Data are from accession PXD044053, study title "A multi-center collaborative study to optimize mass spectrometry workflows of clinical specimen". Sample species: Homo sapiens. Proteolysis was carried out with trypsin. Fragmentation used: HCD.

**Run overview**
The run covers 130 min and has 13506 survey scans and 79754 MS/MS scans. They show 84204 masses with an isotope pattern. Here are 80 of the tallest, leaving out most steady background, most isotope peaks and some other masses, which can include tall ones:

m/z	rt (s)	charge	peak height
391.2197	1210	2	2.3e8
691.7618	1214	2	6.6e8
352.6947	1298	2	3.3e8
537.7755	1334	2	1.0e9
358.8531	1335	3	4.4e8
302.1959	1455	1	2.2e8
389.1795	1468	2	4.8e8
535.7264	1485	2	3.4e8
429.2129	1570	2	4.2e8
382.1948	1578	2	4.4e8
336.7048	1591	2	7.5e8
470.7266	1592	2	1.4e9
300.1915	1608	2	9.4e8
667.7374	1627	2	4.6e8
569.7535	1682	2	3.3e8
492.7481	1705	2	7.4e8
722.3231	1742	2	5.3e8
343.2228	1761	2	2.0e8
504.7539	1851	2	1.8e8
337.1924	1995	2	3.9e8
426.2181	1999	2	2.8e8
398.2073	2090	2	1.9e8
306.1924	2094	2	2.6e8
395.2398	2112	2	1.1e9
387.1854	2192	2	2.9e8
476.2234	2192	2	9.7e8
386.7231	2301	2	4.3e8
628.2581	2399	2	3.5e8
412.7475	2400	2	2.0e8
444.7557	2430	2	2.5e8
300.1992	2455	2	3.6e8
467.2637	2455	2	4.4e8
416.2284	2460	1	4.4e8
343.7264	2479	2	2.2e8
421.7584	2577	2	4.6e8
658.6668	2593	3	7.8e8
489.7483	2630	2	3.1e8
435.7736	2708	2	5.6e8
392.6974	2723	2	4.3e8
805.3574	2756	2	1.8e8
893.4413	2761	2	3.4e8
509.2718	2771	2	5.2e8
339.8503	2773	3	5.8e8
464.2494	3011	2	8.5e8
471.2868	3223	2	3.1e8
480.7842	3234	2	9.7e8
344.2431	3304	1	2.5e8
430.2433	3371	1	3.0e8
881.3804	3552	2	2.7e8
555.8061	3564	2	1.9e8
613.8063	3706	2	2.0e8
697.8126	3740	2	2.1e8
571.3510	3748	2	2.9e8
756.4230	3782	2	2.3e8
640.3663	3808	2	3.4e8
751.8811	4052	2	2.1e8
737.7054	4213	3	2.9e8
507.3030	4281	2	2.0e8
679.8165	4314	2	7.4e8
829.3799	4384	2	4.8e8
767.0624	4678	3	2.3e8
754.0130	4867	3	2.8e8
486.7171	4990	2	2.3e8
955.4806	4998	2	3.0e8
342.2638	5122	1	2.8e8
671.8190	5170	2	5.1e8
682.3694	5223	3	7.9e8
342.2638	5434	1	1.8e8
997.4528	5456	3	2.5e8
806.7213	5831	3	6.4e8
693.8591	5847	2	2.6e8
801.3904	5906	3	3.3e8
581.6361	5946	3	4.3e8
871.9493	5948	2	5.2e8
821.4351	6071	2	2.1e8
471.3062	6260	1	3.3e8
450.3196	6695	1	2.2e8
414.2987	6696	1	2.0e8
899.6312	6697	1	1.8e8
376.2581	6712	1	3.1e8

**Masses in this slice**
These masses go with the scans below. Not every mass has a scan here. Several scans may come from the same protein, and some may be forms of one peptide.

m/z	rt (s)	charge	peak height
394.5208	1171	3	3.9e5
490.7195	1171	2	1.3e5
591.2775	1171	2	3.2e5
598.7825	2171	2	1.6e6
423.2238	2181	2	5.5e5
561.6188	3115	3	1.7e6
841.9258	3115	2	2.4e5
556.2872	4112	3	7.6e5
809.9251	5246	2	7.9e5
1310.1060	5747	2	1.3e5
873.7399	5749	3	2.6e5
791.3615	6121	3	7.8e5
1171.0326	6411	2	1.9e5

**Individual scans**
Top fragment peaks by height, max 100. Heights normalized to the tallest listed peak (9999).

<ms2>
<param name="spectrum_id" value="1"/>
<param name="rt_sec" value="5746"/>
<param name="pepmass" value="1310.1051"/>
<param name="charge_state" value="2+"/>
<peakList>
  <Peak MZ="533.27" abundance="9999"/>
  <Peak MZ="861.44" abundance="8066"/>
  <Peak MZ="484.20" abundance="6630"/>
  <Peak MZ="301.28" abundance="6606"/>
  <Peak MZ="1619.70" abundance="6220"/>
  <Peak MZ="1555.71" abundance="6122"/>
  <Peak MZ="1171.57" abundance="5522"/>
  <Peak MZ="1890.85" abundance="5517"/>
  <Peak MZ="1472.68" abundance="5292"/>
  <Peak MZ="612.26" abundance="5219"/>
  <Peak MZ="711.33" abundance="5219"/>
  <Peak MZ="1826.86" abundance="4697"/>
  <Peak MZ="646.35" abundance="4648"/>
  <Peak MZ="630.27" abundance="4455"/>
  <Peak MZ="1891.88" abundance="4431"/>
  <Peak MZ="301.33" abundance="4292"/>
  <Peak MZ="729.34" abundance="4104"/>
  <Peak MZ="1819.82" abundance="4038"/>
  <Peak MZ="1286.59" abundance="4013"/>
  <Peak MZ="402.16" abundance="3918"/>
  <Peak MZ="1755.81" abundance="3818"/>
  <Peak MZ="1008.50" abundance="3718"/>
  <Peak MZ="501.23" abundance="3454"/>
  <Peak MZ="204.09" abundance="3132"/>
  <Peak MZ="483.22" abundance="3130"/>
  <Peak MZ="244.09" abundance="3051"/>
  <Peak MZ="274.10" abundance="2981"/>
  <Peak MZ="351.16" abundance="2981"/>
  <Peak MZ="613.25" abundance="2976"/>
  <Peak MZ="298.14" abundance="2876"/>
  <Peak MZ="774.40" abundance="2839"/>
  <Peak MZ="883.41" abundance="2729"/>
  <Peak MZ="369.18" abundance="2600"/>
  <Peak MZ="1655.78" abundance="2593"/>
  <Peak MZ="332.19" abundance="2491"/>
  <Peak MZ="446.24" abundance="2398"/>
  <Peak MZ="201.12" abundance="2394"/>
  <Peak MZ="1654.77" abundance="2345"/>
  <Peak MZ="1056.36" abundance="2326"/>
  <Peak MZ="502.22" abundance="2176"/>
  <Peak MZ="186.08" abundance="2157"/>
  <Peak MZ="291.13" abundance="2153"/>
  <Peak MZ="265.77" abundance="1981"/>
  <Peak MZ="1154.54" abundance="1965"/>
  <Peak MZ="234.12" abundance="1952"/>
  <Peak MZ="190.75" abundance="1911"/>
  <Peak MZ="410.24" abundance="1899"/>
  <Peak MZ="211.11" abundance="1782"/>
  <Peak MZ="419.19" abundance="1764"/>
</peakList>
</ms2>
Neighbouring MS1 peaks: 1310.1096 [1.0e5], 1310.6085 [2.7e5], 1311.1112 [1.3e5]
Ions assigned:
- y3 +NAK, 332.19
- y4 +N, 446.24
- y5 +S, 533.27
- y6 +L, 646.35
- y7 +Q, 774.40
- y8 +S, 861.44
- y9 +F, 1008.50
- y10 +Y, 1171.57
- y11 +D, 1286.59
- y12 +W, 1472.68
- y13 +M(ox), 1619.70
- y15 +TV, 1819.82
- y16 +A, 1890.85
- b5, 502.22
- b6 +Q, 630.27
- b7 +V, 729.34
- y10-NH3, 1154.54
- y13-CH4SO, 1555.71
- y14-CH4SO, 1654.77
- y16-CH4SO, 1826.86
- b2-H2O, 211.11
- b3-H2O, 298.14
- b4-H2O, 369.18
- b5-H2O, 484.20
- b6-H2O, 612.26
- b6-NH3, 613.25
- b7-H2O, 711.33
- b9-H2O, 883.41
- a2, 201.12
- int. DQ, 244.09
- int. SADQ, 402.16
- y14-CH4SO+i, 1655.78
Putative peptide: EVSADQVATVM(ox)WDYFSQLSNNAK
ID confidence: 98%
Source protein: Apolipoprotein A-IV (APOA4, P06727)

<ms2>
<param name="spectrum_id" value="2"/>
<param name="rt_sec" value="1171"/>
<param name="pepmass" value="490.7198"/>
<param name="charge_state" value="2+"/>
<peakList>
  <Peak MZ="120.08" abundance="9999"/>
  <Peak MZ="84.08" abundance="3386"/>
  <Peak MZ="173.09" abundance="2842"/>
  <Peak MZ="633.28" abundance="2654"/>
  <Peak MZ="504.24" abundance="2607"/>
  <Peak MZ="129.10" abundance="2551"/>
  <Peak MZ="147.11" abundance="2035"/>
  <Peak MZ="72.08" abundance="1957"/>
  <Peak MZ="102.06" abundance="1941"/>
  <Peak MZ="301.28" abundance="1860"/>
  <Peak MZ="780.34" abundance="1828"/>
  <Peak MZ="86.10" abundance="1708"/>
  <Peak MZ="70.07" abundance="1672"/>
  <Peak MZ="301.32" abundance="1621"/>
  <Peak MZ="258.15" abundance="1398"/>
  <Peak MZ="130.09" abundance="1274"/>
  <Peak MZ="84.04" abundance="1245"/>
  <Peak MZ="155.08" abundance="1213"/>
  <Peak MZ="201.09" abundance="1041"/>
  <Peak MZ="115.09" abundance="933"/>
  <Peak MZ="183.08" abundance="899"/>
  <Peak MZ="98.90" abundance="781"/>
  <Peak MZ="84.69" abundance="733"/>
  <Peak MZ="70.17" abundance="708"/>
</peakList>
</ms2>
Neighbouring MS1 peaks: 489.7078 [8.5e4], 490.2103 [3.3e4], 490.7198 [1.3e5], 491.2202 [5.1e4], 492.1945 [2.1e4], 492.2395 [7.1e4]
Ions assigned:
- y1 +K, 147.11
- y4 +NNE, 504.24
- y5 +E, 633.28
- y6 +F, 780.34
- b2 +EA, 201.09
- y1-H2O, 129.10
- y1-NH3, 130.09
- y2-H2O, 258.15
- b2-H2O, 183.08
- a1, 102.06
- a2, 173.09
- imm E-H2O, 84.04
- imm K-NH3, 84.08
- imm F, 120.08
Putative peptide: EAFENNEK
ID confidence: 98%
Source protein: Transmembrane gamma-carboxyglutamic acid protein 1 (PRRG1, O14668)

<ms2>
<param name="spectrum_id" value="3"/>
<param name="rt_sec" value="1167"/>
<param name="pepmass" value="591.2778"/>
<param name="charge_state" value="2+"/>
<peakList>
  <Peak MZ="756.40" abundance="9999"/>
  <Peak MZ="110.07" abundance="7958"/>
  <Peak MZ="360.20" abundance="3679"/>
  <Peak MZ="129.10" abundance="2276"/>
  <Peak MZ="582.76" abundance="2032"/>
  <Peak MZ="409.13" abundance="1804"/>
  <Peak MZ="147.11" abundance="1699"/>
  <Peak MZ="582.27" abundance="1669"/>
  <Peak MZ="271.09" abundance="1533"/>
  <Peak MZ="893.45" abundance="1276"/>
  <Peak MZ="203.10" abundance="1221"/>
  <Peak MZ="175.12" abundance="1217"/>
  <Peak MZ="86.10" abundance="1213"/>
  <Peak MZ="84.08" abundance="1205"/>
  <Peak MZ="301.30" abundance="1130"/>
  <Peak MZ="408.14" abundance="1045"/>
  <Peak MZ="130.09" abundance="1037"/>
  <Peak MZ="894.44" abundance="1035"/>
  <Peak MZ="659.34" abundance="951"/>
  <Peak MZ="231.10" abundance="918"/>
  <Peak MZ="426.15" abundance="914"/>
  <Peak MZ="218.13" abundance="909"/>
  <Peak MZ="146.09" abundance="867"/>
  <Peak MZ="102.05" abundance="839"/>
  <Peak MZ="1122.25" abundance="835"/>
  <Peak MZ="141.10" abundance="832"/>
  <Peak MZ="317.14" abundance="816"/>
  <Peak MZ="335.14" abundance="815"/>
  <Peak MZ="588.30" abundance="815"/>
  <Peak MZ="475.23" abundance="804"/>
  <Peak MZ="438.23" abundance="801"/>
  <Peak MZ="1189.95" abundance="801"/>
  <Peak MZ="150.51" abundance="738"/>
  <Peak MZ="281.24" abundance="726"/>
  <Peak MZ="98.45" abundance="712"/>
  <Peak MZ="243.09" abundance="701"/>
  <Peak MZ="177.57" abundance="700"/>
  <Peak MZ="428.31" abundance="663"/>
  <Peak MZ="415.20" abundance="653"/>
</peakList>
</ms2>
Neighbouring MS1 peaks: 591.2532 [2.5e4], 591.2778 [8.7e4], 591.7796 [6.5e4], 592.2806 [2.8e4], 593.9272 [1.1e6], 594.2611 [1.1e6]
Ions assigned:
- y1 +R, 175.12
- y3 +GQ, 360.20
- y4 +D, 475.23
- y5 +L, 588.30
- y6 +A, 659.34
- y7 +P, 756.40
- y8 +H, 893.45
- b3 +QC(cam)H, 426.15
- b2-H2O, 271.09
- b3-H2O, 408.14
- b3-NH3, 409.13
- parent-H2O^2, 582.27
- parent-NH3^2, 582.76
- imm L/I, 86.10
- imm H, 110.07
Putative peptide: QC(cam)HPALDGQR
ID confidence: 99%
Source protein: Insulin-like growth factor-binding protein 4 (IGFBP4, P22692)

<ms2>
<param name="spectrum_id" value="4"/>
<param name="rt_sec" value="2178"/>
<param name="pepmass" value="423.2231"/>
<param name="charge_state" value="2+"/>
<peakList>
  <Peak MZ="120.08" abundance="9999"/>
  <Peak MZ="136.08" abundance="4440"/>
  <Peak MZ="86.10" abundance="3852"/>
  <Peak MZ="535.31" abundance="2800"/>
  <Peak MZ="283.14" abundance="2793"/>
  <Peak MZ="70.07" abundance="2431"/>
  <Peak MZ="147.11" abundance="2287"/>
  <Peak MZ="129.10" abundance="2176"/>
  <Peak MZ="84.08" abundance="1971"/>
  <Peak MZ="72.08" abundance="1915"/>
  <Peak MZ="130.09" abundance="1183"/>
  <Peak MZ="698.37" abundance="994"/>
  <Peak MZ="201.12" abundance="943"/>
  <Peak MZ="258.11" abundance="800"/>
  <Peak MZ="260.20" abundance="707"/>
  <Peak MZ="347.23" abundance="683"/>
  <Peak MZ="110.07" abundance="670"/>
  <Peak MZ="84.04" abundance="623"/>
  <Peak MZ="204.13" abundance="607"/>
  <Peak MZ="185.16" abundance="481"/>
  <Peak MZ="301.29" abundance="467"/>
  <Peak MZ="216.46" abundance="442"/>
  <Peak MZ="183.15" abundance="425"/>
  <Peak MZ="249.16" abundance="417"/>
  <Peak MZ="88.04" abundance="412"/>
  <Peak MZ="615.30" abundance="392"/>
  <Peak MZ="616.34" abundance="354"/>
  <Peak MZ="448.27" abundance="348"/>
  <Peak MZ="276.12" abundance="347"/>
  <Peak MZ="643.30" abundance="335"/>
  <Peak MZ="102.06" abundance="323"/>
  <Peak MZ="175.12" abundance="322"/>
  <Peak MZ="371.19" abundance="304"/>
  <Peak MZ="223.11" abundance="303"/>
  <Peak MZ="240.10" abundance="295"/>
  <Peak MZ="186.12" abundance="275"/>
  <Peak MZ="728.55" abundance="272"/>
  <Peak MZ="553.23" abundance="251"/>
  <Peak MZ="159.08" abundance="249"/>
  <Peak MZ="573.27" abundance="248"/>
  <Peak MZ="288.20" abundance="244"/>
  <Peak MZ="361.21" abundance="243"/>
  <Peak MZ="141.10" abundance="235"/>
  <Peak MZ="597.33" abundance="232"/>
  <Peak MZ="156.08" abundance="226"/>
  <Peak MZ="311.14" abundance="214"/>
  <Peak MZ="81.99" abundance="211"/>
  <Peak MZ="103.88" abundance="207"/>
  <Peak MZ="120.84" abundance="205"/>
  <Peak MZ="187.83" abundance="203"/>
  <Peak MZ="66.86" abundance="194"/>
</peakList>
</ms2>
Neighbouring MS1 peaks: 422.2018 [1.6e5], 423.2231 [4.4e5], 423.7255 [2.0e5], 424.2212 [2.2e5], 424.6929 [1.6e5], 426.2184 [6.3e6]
Ions assigned:
- y1 +K, 147.11
- y2 +L, 260.20
- y3 +S, 347.23
- y4 +T, 448.27
- y5 +S, 535.31
- y6 +Y, 698.37
- b2 +FY, 311.14
- y1-H2O, 129.10
- y1-NH3, 130.09
- a2, 283.14
- int. SL, 201.12
- int. STS-H2O, 258.11
- int. STS, 276.12
- imm K-NH3, 84.08
- imm L/I, 86.10
- imm F, 120.08
- imm Y, 136.08
Putative peptide: FYSTSLK
ID confidence: 99%
Source protein: Immunoglobulin heavy variable 2-70D (IGHV2-70D, A0A0C4DH43)

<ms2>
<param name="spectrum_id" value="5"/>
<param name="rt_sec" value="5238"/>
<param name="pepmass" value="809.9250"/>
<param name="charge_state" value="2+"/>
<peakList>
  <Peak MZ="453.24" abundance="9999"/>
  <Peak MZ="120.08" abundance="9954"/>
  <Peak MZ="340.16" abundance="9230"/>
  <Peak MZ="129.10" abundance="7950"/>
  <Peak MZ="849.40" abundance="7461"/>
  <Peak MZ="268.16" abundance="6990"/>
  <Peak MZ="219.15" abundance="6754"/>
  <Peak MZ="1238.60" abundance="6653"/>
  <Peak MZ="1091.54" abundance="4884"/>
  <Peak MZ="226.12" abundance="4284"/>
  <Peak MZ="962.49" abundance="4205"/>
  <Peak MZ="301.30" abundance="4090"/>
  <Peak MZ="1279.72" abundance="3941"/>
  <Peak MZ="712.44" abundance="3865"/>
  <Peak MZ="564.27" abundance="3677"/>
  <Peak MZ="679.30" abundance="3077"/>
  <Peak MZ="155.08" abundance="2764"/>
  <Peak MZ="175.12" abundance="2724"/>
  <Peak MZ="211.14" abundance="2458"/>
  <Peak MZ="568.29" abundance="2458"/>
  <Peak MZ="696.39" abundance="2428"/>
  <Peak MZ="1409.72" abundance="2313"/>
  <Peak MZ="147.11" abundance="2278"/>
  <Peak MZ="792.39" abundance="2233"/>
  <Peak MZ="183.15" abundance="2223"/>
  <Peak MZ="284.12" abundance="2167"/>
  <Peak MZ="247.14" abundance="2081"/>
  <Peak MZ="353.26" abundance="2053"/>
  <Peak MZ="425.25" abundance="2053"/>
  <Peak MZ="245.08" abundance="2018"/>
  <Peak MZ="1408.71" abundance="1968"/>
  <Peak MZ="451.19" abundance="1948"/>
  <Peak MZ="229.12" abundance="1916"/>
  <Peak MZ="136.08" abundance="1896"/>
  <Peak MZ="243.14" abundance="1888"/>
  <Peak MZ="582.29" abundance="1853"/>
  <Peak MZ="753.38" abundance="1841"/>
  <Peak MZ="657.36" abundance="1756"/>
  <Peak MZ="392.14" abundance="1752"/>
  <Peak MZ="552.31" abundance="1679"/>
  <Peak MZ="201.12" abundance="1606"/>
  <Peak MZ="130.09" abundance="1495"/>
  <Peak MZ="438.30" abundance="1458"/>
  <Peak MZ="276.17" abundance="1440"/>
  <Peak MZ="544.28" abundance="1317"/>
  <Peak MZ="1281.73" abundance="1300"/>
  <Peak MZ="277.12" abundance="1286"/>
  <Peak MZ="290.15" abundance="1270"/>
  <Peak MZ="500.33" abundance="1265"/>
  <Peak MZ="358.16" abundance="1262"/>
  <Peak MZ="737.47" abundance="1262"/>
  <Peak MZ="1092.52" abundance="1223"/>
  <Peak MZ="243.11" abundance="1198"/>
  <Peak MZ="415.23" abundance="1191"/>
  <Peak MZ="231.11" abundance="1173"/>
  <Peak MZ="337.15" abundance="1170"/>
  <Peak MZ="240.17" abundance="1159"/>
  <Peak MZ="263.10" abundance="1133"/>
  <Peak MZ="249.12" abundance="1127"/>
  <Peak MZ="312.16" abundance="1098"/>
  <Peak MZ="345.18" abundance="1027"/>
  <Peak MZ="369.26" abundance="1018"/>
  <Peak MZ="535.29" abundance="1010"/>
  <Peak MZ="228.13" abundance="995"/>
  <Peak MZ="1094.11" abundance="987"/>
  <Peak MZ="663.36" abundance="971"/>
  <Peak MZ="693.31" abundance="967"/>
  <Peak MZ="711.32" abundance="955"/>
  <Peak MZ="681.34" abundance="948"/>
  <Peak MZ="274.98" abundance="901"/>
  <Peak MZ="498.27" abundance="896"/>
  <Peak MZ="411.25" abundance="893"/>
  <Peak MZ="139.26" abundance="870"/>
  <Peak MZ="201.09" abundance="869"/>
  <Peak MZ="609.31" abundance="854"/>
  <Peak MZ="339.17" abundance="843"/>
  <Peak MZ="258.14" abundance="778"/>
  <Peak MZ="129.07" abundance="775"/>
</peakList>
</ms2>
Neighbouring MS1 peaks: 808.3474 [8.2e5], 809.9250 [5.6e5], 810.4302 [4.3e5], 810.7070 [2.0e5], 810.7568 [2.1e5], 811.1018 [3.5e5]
Ions assigned:
- y1 +R, 175.12
- y2 +D, 290.15
- y6, 679.30
- y7 +I, 792.39
- y8 +G, 849.40
- y9 +L, 962.49
- y10 +E, 1091.54
- y11 +F, 1238.60
- y13 +GI, 1408.71
- y14^2 +P, 753.38
- b2 +IP, 211.14
- b3 +G, 268.16
- b6 +IFE, 657.36
- a2, 183.15
- a3, 240.17
- int. GIS, 258.14
- int. GISS, 345.18
- int. PGIF, 415.23
- int. PGIFE, 544.28
- imm F, 120.08
- y13+i, 1409.72
Putative peptide: IPGIFELGISSQSDR
ID confidence: 99%
Source protein: Complement component C8 beta chain (C8B, P07358)

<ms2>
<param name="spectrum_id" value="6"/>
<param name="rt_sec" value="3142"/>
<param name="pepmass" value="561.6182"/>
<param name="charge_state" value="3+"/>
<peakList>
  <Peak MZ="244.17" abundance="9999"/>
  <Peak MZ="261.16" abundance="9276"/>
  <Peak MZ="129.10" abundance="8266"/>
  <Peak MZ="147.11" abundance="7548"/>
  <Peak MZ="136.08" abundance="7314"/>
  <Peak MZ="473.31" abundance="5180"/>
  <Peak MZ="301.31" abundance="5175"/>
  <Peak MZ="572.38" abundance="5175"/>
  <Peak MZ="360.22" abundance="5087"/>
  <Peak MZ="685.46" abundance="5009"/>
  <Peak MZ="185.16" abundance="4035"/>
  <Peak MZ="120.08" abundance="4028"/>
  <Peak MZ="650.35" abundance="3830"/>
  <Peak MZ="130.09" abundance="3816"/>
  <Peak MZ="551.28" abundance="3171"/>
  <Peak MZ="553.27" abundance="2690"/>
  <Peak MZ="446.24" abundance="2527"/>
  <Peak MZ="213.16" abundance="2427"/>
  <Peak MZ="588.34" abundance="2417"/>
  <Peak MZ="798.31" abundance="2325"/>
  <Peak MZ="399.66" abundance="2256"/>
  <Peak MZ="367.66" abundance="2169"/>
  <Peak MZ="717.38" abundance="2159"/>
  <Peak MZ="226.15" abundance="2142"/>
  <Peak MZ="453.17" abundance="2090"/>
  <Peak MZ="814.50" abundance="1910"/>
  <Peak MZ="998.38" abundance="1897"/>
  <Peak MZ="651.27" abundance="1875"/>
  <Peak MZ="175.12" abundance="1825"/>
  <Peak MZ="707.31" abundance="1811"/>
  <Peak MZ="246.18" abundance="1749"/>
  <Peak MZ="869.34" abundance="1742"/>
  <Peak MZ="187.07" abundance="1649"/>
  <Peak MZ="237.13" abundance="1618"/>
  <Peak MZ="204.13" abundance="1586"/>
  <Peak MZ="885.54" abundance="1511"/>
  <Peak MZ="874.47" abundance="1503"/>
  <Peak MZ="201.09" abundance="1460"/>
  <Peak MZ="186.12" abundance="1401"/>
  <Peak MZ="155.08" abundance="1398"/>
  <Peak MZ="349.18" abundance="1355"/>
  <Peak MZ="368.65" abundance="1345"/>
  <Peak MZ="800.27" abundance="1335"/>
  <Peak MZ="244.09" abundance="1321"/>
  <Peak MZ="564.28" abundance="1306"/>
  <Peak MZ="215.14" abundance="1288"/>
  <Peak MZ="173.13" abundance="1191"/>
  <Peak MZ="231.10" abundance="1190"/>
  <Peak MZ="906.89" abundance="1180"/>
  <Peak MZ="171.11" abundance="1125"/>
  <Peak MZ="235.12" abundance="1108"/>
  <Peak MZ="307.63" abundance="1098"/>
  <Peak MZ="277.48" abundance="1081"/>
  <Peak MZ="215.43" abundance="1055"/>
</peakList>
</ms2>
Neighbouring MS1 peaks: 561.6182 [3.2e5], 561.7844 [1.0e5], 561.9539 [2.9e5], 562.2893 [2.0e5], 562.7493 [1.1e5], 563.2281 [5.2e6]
Ions assigned:
- y1 +K, 147.11
- y2 +G, 204.13
- y3 +G, 261.16
- y4 +V, 360.22
- y5 +I, 473.31
- y6 +V, 572.38
- y7 +L, 685.46
- y8 +E, 814.50
- y9 +A, 885.54
- b6, 651.27
- b7 +M(ox), 798.31
- b7^2, 399.66
- b8 +A, 869.34
- b9 +E, 998.38
- y1-H2O, 129.10
- y1-NH3, 130.09
- y2-H2O, 186.12
- a2, 171.11
- int. HAED, 453.17
Putative peptide: TPHAEDM(ox)AELVIVGGK
ID confidence: 99%
Source protein: Cadherin-13 (CDH13, P55290)

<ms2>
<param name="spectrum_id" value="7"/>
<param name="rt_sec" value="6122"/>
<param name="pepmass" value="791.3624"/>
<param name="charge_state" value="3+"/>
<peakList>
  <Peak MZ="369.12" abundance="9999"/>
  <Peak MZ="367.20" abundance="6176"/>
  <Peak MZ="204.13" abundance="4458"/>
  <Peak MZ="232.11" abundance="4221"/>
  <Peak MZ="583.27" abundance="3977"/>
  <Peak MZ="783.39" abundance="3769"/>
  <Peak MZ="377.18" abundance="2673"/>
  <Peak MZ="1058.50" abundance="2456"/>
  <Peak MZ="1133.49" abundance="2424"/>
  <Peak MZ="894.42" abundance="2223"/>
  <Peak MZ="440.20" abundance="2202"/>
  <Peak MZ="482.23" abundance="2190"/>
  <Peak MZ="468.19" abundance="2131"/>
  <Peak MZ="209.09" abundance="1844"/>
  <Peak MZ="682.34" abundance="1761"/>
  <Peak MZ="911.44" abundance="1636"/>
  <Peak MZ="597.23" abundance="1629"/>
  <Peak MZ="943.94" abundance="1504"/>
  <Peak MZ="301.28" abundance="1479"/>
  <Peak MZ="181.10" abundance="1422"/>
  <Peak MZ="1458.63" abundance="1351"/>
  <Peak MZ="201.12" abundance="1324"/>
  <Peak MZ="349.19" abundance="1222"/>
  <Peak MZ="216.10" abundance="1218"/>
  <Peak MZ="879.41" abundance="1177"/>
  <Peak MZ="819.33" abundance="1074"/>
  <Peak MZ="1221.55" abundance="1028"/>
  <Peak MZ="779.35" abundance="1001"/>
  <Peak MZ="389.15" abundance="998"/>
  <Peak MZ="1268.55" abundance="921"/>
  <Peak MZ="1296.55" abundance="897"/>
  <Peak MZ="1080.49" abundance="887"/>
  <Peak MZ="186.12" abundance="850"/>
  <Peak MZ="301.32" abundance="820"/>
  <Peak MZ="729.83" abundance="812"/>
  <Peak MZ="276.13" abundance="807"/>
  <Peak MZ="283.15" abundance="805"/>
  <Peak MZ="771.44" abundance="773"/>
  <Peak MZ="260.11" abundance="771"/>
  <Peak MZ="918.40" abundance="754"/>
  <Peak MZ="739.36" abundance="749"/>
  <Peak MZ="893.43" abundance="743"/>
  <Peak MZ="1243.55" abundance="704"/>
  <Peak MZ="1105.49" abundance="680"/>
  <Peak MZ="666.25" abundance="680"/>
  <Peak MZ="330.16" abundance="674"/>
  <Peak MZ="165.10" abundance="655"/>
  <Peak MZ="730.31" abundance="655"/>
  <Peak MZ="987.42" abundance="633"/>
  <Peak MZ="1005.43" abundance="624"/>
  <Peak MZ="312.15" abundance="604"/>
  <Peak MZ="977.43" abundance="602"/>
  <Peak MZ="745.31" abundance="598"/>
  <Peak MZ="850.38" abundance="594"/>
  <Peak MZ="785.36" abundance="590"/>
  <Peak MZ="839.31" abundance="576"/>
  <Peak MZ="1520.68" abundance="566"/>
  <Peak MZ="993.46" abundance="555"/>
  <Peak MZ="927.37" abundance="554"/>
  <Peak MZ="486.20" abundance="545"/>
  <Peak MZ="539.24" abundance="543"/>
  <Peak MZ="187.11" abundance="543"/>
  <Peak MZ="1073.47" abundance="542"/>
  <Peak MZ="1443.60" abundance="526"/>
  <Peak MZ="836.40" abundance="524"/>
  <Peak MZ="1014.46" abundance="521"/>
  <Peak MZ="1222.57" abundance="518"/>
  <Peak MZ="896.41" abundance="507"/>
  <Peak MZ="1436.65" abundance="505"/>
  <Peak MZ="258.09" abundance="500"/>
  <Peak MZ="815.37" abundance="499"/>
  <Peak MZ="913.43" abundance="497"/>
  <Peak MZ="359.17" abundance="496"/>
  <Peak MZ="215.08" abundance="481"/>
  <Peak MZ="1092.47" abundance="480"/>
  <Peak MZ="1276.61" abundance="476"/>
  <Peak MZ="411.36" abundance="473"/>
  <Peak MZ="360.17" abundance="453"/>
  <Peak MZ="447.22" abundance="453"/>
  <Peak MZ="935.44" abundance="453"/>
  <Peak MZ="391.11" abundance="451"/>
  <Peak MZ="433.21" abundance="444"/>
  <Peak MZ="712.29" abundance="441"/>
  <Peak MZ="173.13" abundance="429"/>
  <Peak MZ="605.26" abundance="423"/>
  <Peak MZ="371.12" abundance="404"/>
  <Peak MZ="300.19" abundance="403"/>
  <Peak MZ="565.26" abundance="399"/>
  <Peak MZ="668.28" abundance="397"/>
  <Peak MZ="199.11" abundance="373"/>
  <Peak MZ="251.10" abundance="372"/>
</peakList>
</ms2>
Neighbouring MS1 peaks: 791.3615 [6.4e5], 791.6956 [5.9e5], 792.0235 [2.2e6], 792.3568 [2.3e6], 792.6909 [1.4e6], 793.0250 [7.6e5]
Ions assigned: no ion series assigned
Putative peptide: not identified

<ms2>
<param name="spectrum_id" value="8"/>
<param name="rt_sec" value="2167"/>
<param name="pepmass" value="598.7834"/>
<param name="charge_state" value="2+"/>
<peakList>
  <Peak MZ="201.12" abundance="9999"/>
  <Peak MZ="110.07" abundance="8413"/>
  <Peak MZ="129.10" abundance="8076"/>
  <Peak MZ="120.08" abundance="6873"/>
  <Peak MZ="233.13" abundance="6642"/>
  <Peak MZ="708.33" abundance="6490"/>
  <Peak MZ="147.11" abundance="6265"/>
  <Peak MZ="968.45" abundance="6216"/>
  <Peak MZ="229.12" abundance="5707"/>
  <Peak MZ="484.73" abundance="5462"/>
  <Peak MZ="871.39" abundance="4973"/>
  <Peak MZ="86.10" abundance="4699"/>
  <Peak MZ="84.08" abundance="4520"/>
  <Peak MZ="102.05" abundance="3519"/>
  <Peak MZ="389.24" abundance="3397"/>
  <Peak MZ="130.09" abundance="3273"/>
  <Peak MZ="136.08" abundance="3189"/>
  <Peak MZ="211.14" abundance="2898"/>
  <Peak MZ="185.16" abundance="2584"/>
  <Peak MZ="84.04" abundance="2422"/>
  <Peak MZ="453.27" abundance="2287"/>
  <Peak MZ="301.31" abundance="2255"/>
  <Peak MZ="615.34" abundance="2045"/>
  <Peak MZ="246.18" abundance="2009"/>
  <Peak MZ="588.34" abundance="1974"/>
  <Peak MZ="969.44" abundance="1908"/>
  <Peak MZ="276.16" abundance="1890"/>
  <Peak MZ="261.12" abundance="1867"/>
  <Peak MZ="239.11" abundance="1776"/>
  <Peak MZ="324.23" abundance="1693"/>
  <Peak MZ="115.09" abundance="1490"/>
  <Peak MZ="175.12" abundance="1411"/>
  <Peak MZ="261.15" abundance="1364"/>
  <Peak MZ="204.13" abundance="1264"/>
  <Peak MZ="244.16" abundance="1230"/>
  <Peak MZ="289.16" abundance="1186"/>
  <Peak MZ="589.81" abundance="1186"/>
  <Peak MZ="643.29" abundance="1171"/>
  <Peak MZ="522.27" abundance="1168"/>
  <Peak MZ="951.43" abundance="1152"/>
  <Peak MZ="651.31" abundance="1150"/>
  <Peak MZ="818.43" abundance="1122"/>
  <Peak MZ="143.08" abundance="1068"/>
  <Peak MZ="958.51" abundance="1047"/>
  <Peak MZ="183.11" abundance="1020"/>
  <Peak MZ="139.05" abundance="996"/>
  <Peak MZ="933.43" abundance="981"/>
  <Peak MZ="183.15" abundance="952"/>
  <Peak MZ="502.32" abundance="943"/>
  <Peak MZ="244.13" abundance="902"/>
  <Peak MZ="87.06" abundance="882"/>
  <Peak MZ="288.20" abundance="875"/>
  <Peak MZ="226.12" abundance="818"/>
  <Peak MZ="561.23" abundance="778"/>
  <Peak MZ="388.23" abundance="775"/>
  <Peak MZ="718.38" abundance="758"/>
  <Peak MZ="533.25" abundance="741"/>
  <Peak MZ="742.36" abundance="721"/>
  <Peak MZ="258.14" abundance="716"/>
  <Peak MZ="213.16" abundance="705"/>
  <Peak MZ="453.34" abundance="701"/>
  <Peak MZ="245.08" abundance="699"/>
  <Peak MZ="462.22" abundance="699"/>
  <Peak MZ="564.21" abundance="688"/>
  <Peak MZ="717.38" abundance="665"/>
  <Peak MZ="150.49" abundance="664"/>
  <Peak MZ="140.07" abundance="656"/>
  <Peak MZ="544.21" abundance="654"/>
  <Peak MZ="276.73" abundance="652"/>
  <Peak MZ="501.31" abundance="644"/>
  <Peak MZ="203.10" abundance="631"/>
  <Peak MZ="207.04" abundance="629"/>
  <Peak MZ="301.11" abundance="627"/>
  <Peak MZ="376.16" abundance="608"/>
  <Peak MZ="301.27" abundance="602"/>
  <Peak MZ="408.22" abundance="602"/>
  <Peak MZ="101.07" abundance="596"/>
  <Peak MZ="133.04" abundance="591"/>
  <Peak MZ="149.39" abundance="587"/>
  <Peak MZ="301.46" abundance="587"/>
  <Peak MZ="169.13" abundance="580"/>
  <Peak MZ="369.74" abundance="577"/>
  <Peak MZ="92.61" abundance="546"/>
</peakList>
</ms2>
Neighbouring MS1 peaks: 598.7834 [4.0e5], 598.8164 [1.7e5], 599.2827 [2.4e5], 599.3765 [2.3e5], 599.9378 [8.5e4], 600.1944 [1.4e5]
Ions assigned:
- y1 +K, 147.11
- y2 +N, 261.15
- y3 +F, 408.22
- y4 +N, 522.27
- y5 +E, 651.31
- y6 +G, 708.33
- y7 +Y, 871.39
- y8 +P, 968.45
- y8^2, 484.73
- b2 +VE, 229.12
- y1-H2O, 129.10
- y1-NH3, 130.09
- y2-NH3, 244.13
- y8-NH3, 951.43
- a2, 201.12
- int. GEN, 301.11
- int. NFN, 376.16
- int. PYGEN, 561.23
- imm E-H2O, 84.04
- imm K-NH3, 84.08
- imm N, 87.06
- imm E, 102.05
- imm F, 120.08
- imm Y, 136.08
Putative peptide: VEPYGENFNK
ID confidence: 99%
Source protein: Apolipoprotein A-IV (APOA4, P06727)

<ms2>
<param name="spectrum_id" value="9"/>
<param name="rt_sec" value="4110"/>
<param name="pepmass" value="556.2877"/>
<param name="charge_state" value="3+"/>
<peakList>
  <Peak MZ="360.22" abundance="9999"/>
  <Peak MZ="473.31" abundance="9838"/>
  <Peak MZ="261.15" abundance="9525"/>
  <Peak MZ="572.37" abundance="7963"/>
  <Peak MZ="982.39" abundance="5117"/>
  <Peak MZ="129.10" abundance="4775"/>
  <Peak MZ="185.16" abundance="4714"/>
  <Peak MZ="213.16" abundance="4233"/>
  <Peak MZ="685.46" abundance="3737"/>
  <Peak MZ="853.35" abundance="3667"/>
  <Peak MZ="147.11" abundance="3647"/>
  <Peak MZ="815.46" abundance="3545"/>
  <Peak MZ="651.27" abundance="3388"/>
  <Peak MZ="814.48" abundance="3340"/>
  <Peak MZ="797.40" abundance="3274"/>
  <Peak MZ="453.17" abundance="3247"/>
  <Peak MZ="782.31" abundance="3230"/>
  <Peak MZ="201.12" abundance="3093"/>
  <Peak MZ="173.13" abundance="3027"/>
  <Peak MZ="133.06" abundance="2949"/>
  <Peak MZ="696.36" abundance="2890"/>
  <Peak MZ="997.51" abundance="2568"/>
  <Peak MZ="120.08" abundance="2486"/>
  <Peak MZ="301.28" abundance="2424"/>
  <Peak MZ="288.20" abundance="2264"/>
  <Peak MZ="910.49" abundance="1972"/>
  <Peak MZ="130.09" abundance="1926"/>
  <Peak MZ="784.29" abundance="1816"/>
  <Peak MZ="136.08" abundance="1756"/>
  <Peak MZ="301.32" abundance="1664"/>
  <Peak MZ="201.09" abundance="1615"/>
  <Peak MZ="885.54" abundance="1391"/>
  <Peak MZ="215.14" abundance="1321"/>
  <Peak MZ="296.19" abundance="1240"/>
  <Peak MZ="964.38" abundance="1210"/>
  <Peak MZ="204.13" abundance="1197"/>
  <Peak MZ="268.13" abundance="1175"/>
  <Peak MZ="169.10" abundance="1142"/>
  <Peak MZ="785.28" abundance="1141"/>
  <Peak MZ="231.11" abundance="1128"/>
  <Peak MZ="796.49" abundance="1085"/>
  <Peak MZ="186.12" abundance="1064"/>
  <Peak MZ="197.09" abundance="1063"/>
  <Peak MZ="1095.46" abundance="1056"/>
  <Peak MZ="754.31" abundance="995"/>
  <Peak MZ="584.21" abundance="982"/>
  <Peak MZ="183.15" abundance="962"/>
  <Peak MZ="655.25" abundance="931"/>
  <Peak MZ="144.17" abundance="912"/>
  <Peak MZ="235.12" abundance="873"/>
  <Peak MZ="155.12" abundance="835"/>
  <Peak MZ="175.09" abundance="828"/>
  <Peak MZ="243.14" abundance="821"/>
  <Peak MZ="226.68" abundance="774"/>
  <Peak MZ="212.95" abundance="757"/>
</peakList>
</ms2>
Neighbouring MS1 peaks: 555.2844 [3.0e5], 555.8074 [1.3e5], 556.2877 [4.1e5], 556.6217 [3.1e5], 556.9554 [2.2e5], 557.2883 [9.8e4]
Relative to scan 6, the neutral mass is about 15.99 Da lighter. Recurring here: scan 6's y1, y2, y3, y4, y5, y6, y7 and y9. Moved by the same mass: that scan's b7 to 782.31, b8 to 853.35, b9 to 982.39.
Ions assigned:
- y1 +K, 147.11
- y2 +G, 204.13
- y3 +G, 261.15
- y4 +V, 360.22
- y5 +I, 473.31
- y6 +V, 572.37
- y7 +L, 685.46
- y9 +AE, 885.54
- b6, 651.27
- b7 +M, 782.31
- b8 +A, 853.35
- b9 +E, 982.39
- b10 +L, 1095.46
- y1-H2O, 129.10
- y1-NH3, 130.09
- y2-H2O, 186.12
- y8-H2O, 796.49
- b9-H2O, 964.38
- int. LV-CO, 185.16
- int. AE, 201.09
- int. LV, 213.16
- int. PH, 235.12
- int. HAED, 453.17
Putative peptide: TPHAEDMAELVIVGGK
ID confidence: 99%
Source protein: Cadherin-13 (CDH13, P55290)

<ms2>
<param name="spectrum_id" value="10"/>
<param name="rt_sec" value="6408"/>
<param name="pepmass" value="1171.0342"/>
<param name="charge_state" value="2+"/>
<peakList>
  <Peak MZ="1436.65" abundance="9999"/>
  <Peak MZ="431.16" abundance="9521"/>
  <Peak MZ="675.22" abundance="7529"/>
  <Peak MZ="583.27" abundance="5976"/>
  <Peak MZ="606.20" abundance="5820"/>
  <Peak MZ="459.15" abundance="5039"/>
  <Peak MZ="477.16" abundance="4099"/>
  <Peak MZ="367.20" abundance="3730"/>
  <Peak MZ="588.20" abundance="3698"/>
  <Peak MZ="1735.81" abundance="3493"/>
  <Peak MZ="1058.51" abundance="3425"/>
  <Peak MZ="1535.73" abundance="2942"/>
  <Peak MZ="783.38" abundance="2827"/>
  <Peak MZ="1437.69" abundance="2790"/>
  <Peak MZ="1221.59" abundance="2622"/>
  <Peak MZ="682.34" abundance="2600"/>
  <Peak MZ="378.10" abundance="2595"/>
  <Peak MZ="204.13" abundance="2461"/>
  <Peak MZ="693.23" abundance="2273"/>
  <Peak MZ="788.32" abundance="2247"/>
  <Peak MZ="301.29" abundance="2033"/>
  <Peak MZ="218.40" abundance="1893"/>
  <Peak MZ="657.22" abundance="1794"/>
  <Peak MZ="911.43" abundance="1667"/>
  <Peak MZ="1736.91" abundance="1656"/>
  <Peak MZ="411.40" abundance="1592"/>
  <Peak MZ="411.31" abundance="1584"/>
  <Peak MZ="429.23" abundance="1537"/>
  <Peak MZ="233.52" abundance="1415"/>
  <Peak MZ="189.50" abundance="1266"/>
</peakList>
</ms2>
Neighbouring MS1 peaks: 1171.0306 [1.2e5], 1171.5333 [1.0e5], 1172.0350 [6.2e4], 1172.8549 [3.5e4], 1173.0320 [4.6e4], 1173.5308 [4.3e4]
Ions assigned:
- y2 +GK, 204.13
- y3 +Y, 367.20
- y5 +TD, 583.27
- y6 +V, 682.34
- y7 +T, 783.38
- y8 +Q, 911.43
- y9 +F, 1058.51
- y10 +Y, 1221.59
- y12 +SQ, 1436.65
- y13 +V, 1535.73
- b3 +EPC(triox), 378.10
- b4 +V, 477.16
- b5 +E, 606.20
- b6 +S, 693.23
- b4-H2O, 459.15
- b5-H2O, 588.20
- b6-H2O, 675.22
- b7-H2O, 788.32
- int. VESL, 429.23
Putative peptide: EPC(triox)VESLVSQYFQTVTDYGK
ID confidence: 85%
Source protein: Apolipoprotein A-II (APOA2, P02652)

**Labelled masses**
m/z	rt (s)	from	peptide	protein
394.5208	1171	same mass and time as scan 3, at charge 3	QC(cam)HPALDGQR	IGFBP4
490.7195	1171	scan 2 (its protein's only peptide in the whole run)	EAFENNEK	PRRG1 (rests on one peptide)
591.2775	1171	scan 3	QC(cam)HPALDGQR	IGFBP4
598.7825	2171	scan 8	VEPYGENFNK	APOA4
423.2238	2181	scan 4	FYSTSLK	IGHV2-70D
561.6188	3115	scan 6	TPHAEDM(ox)AELVIVGGK	CDH13
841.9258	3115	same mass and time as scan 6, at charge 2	TPHAEDM(ox)AELVIVGGK	CDH13
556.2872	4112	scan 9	TPHAEDMAELVIVGGK	CDH13
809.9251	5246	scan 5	IPGIFELGISSQSDR	C8B
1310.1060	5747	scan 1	EVSADQVATVM(ox)WDYFSQLSNNAK	APOA4
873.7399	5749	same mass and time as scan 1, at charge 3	EVSADQVATVM(ox)WDYFSQLSNNAK	APOA4
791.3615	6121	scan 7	unlabelled	-
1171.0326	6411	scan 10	EPC(triox)VESLVSQYFQTVTDYGK	APOA2

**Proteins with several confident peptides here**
- Scans 1 and 8: 2 peptides of Apolipoprotein A-IV (APOA4, P06727). These scans cover residues 21-43 and 307-316 of its 396 residues.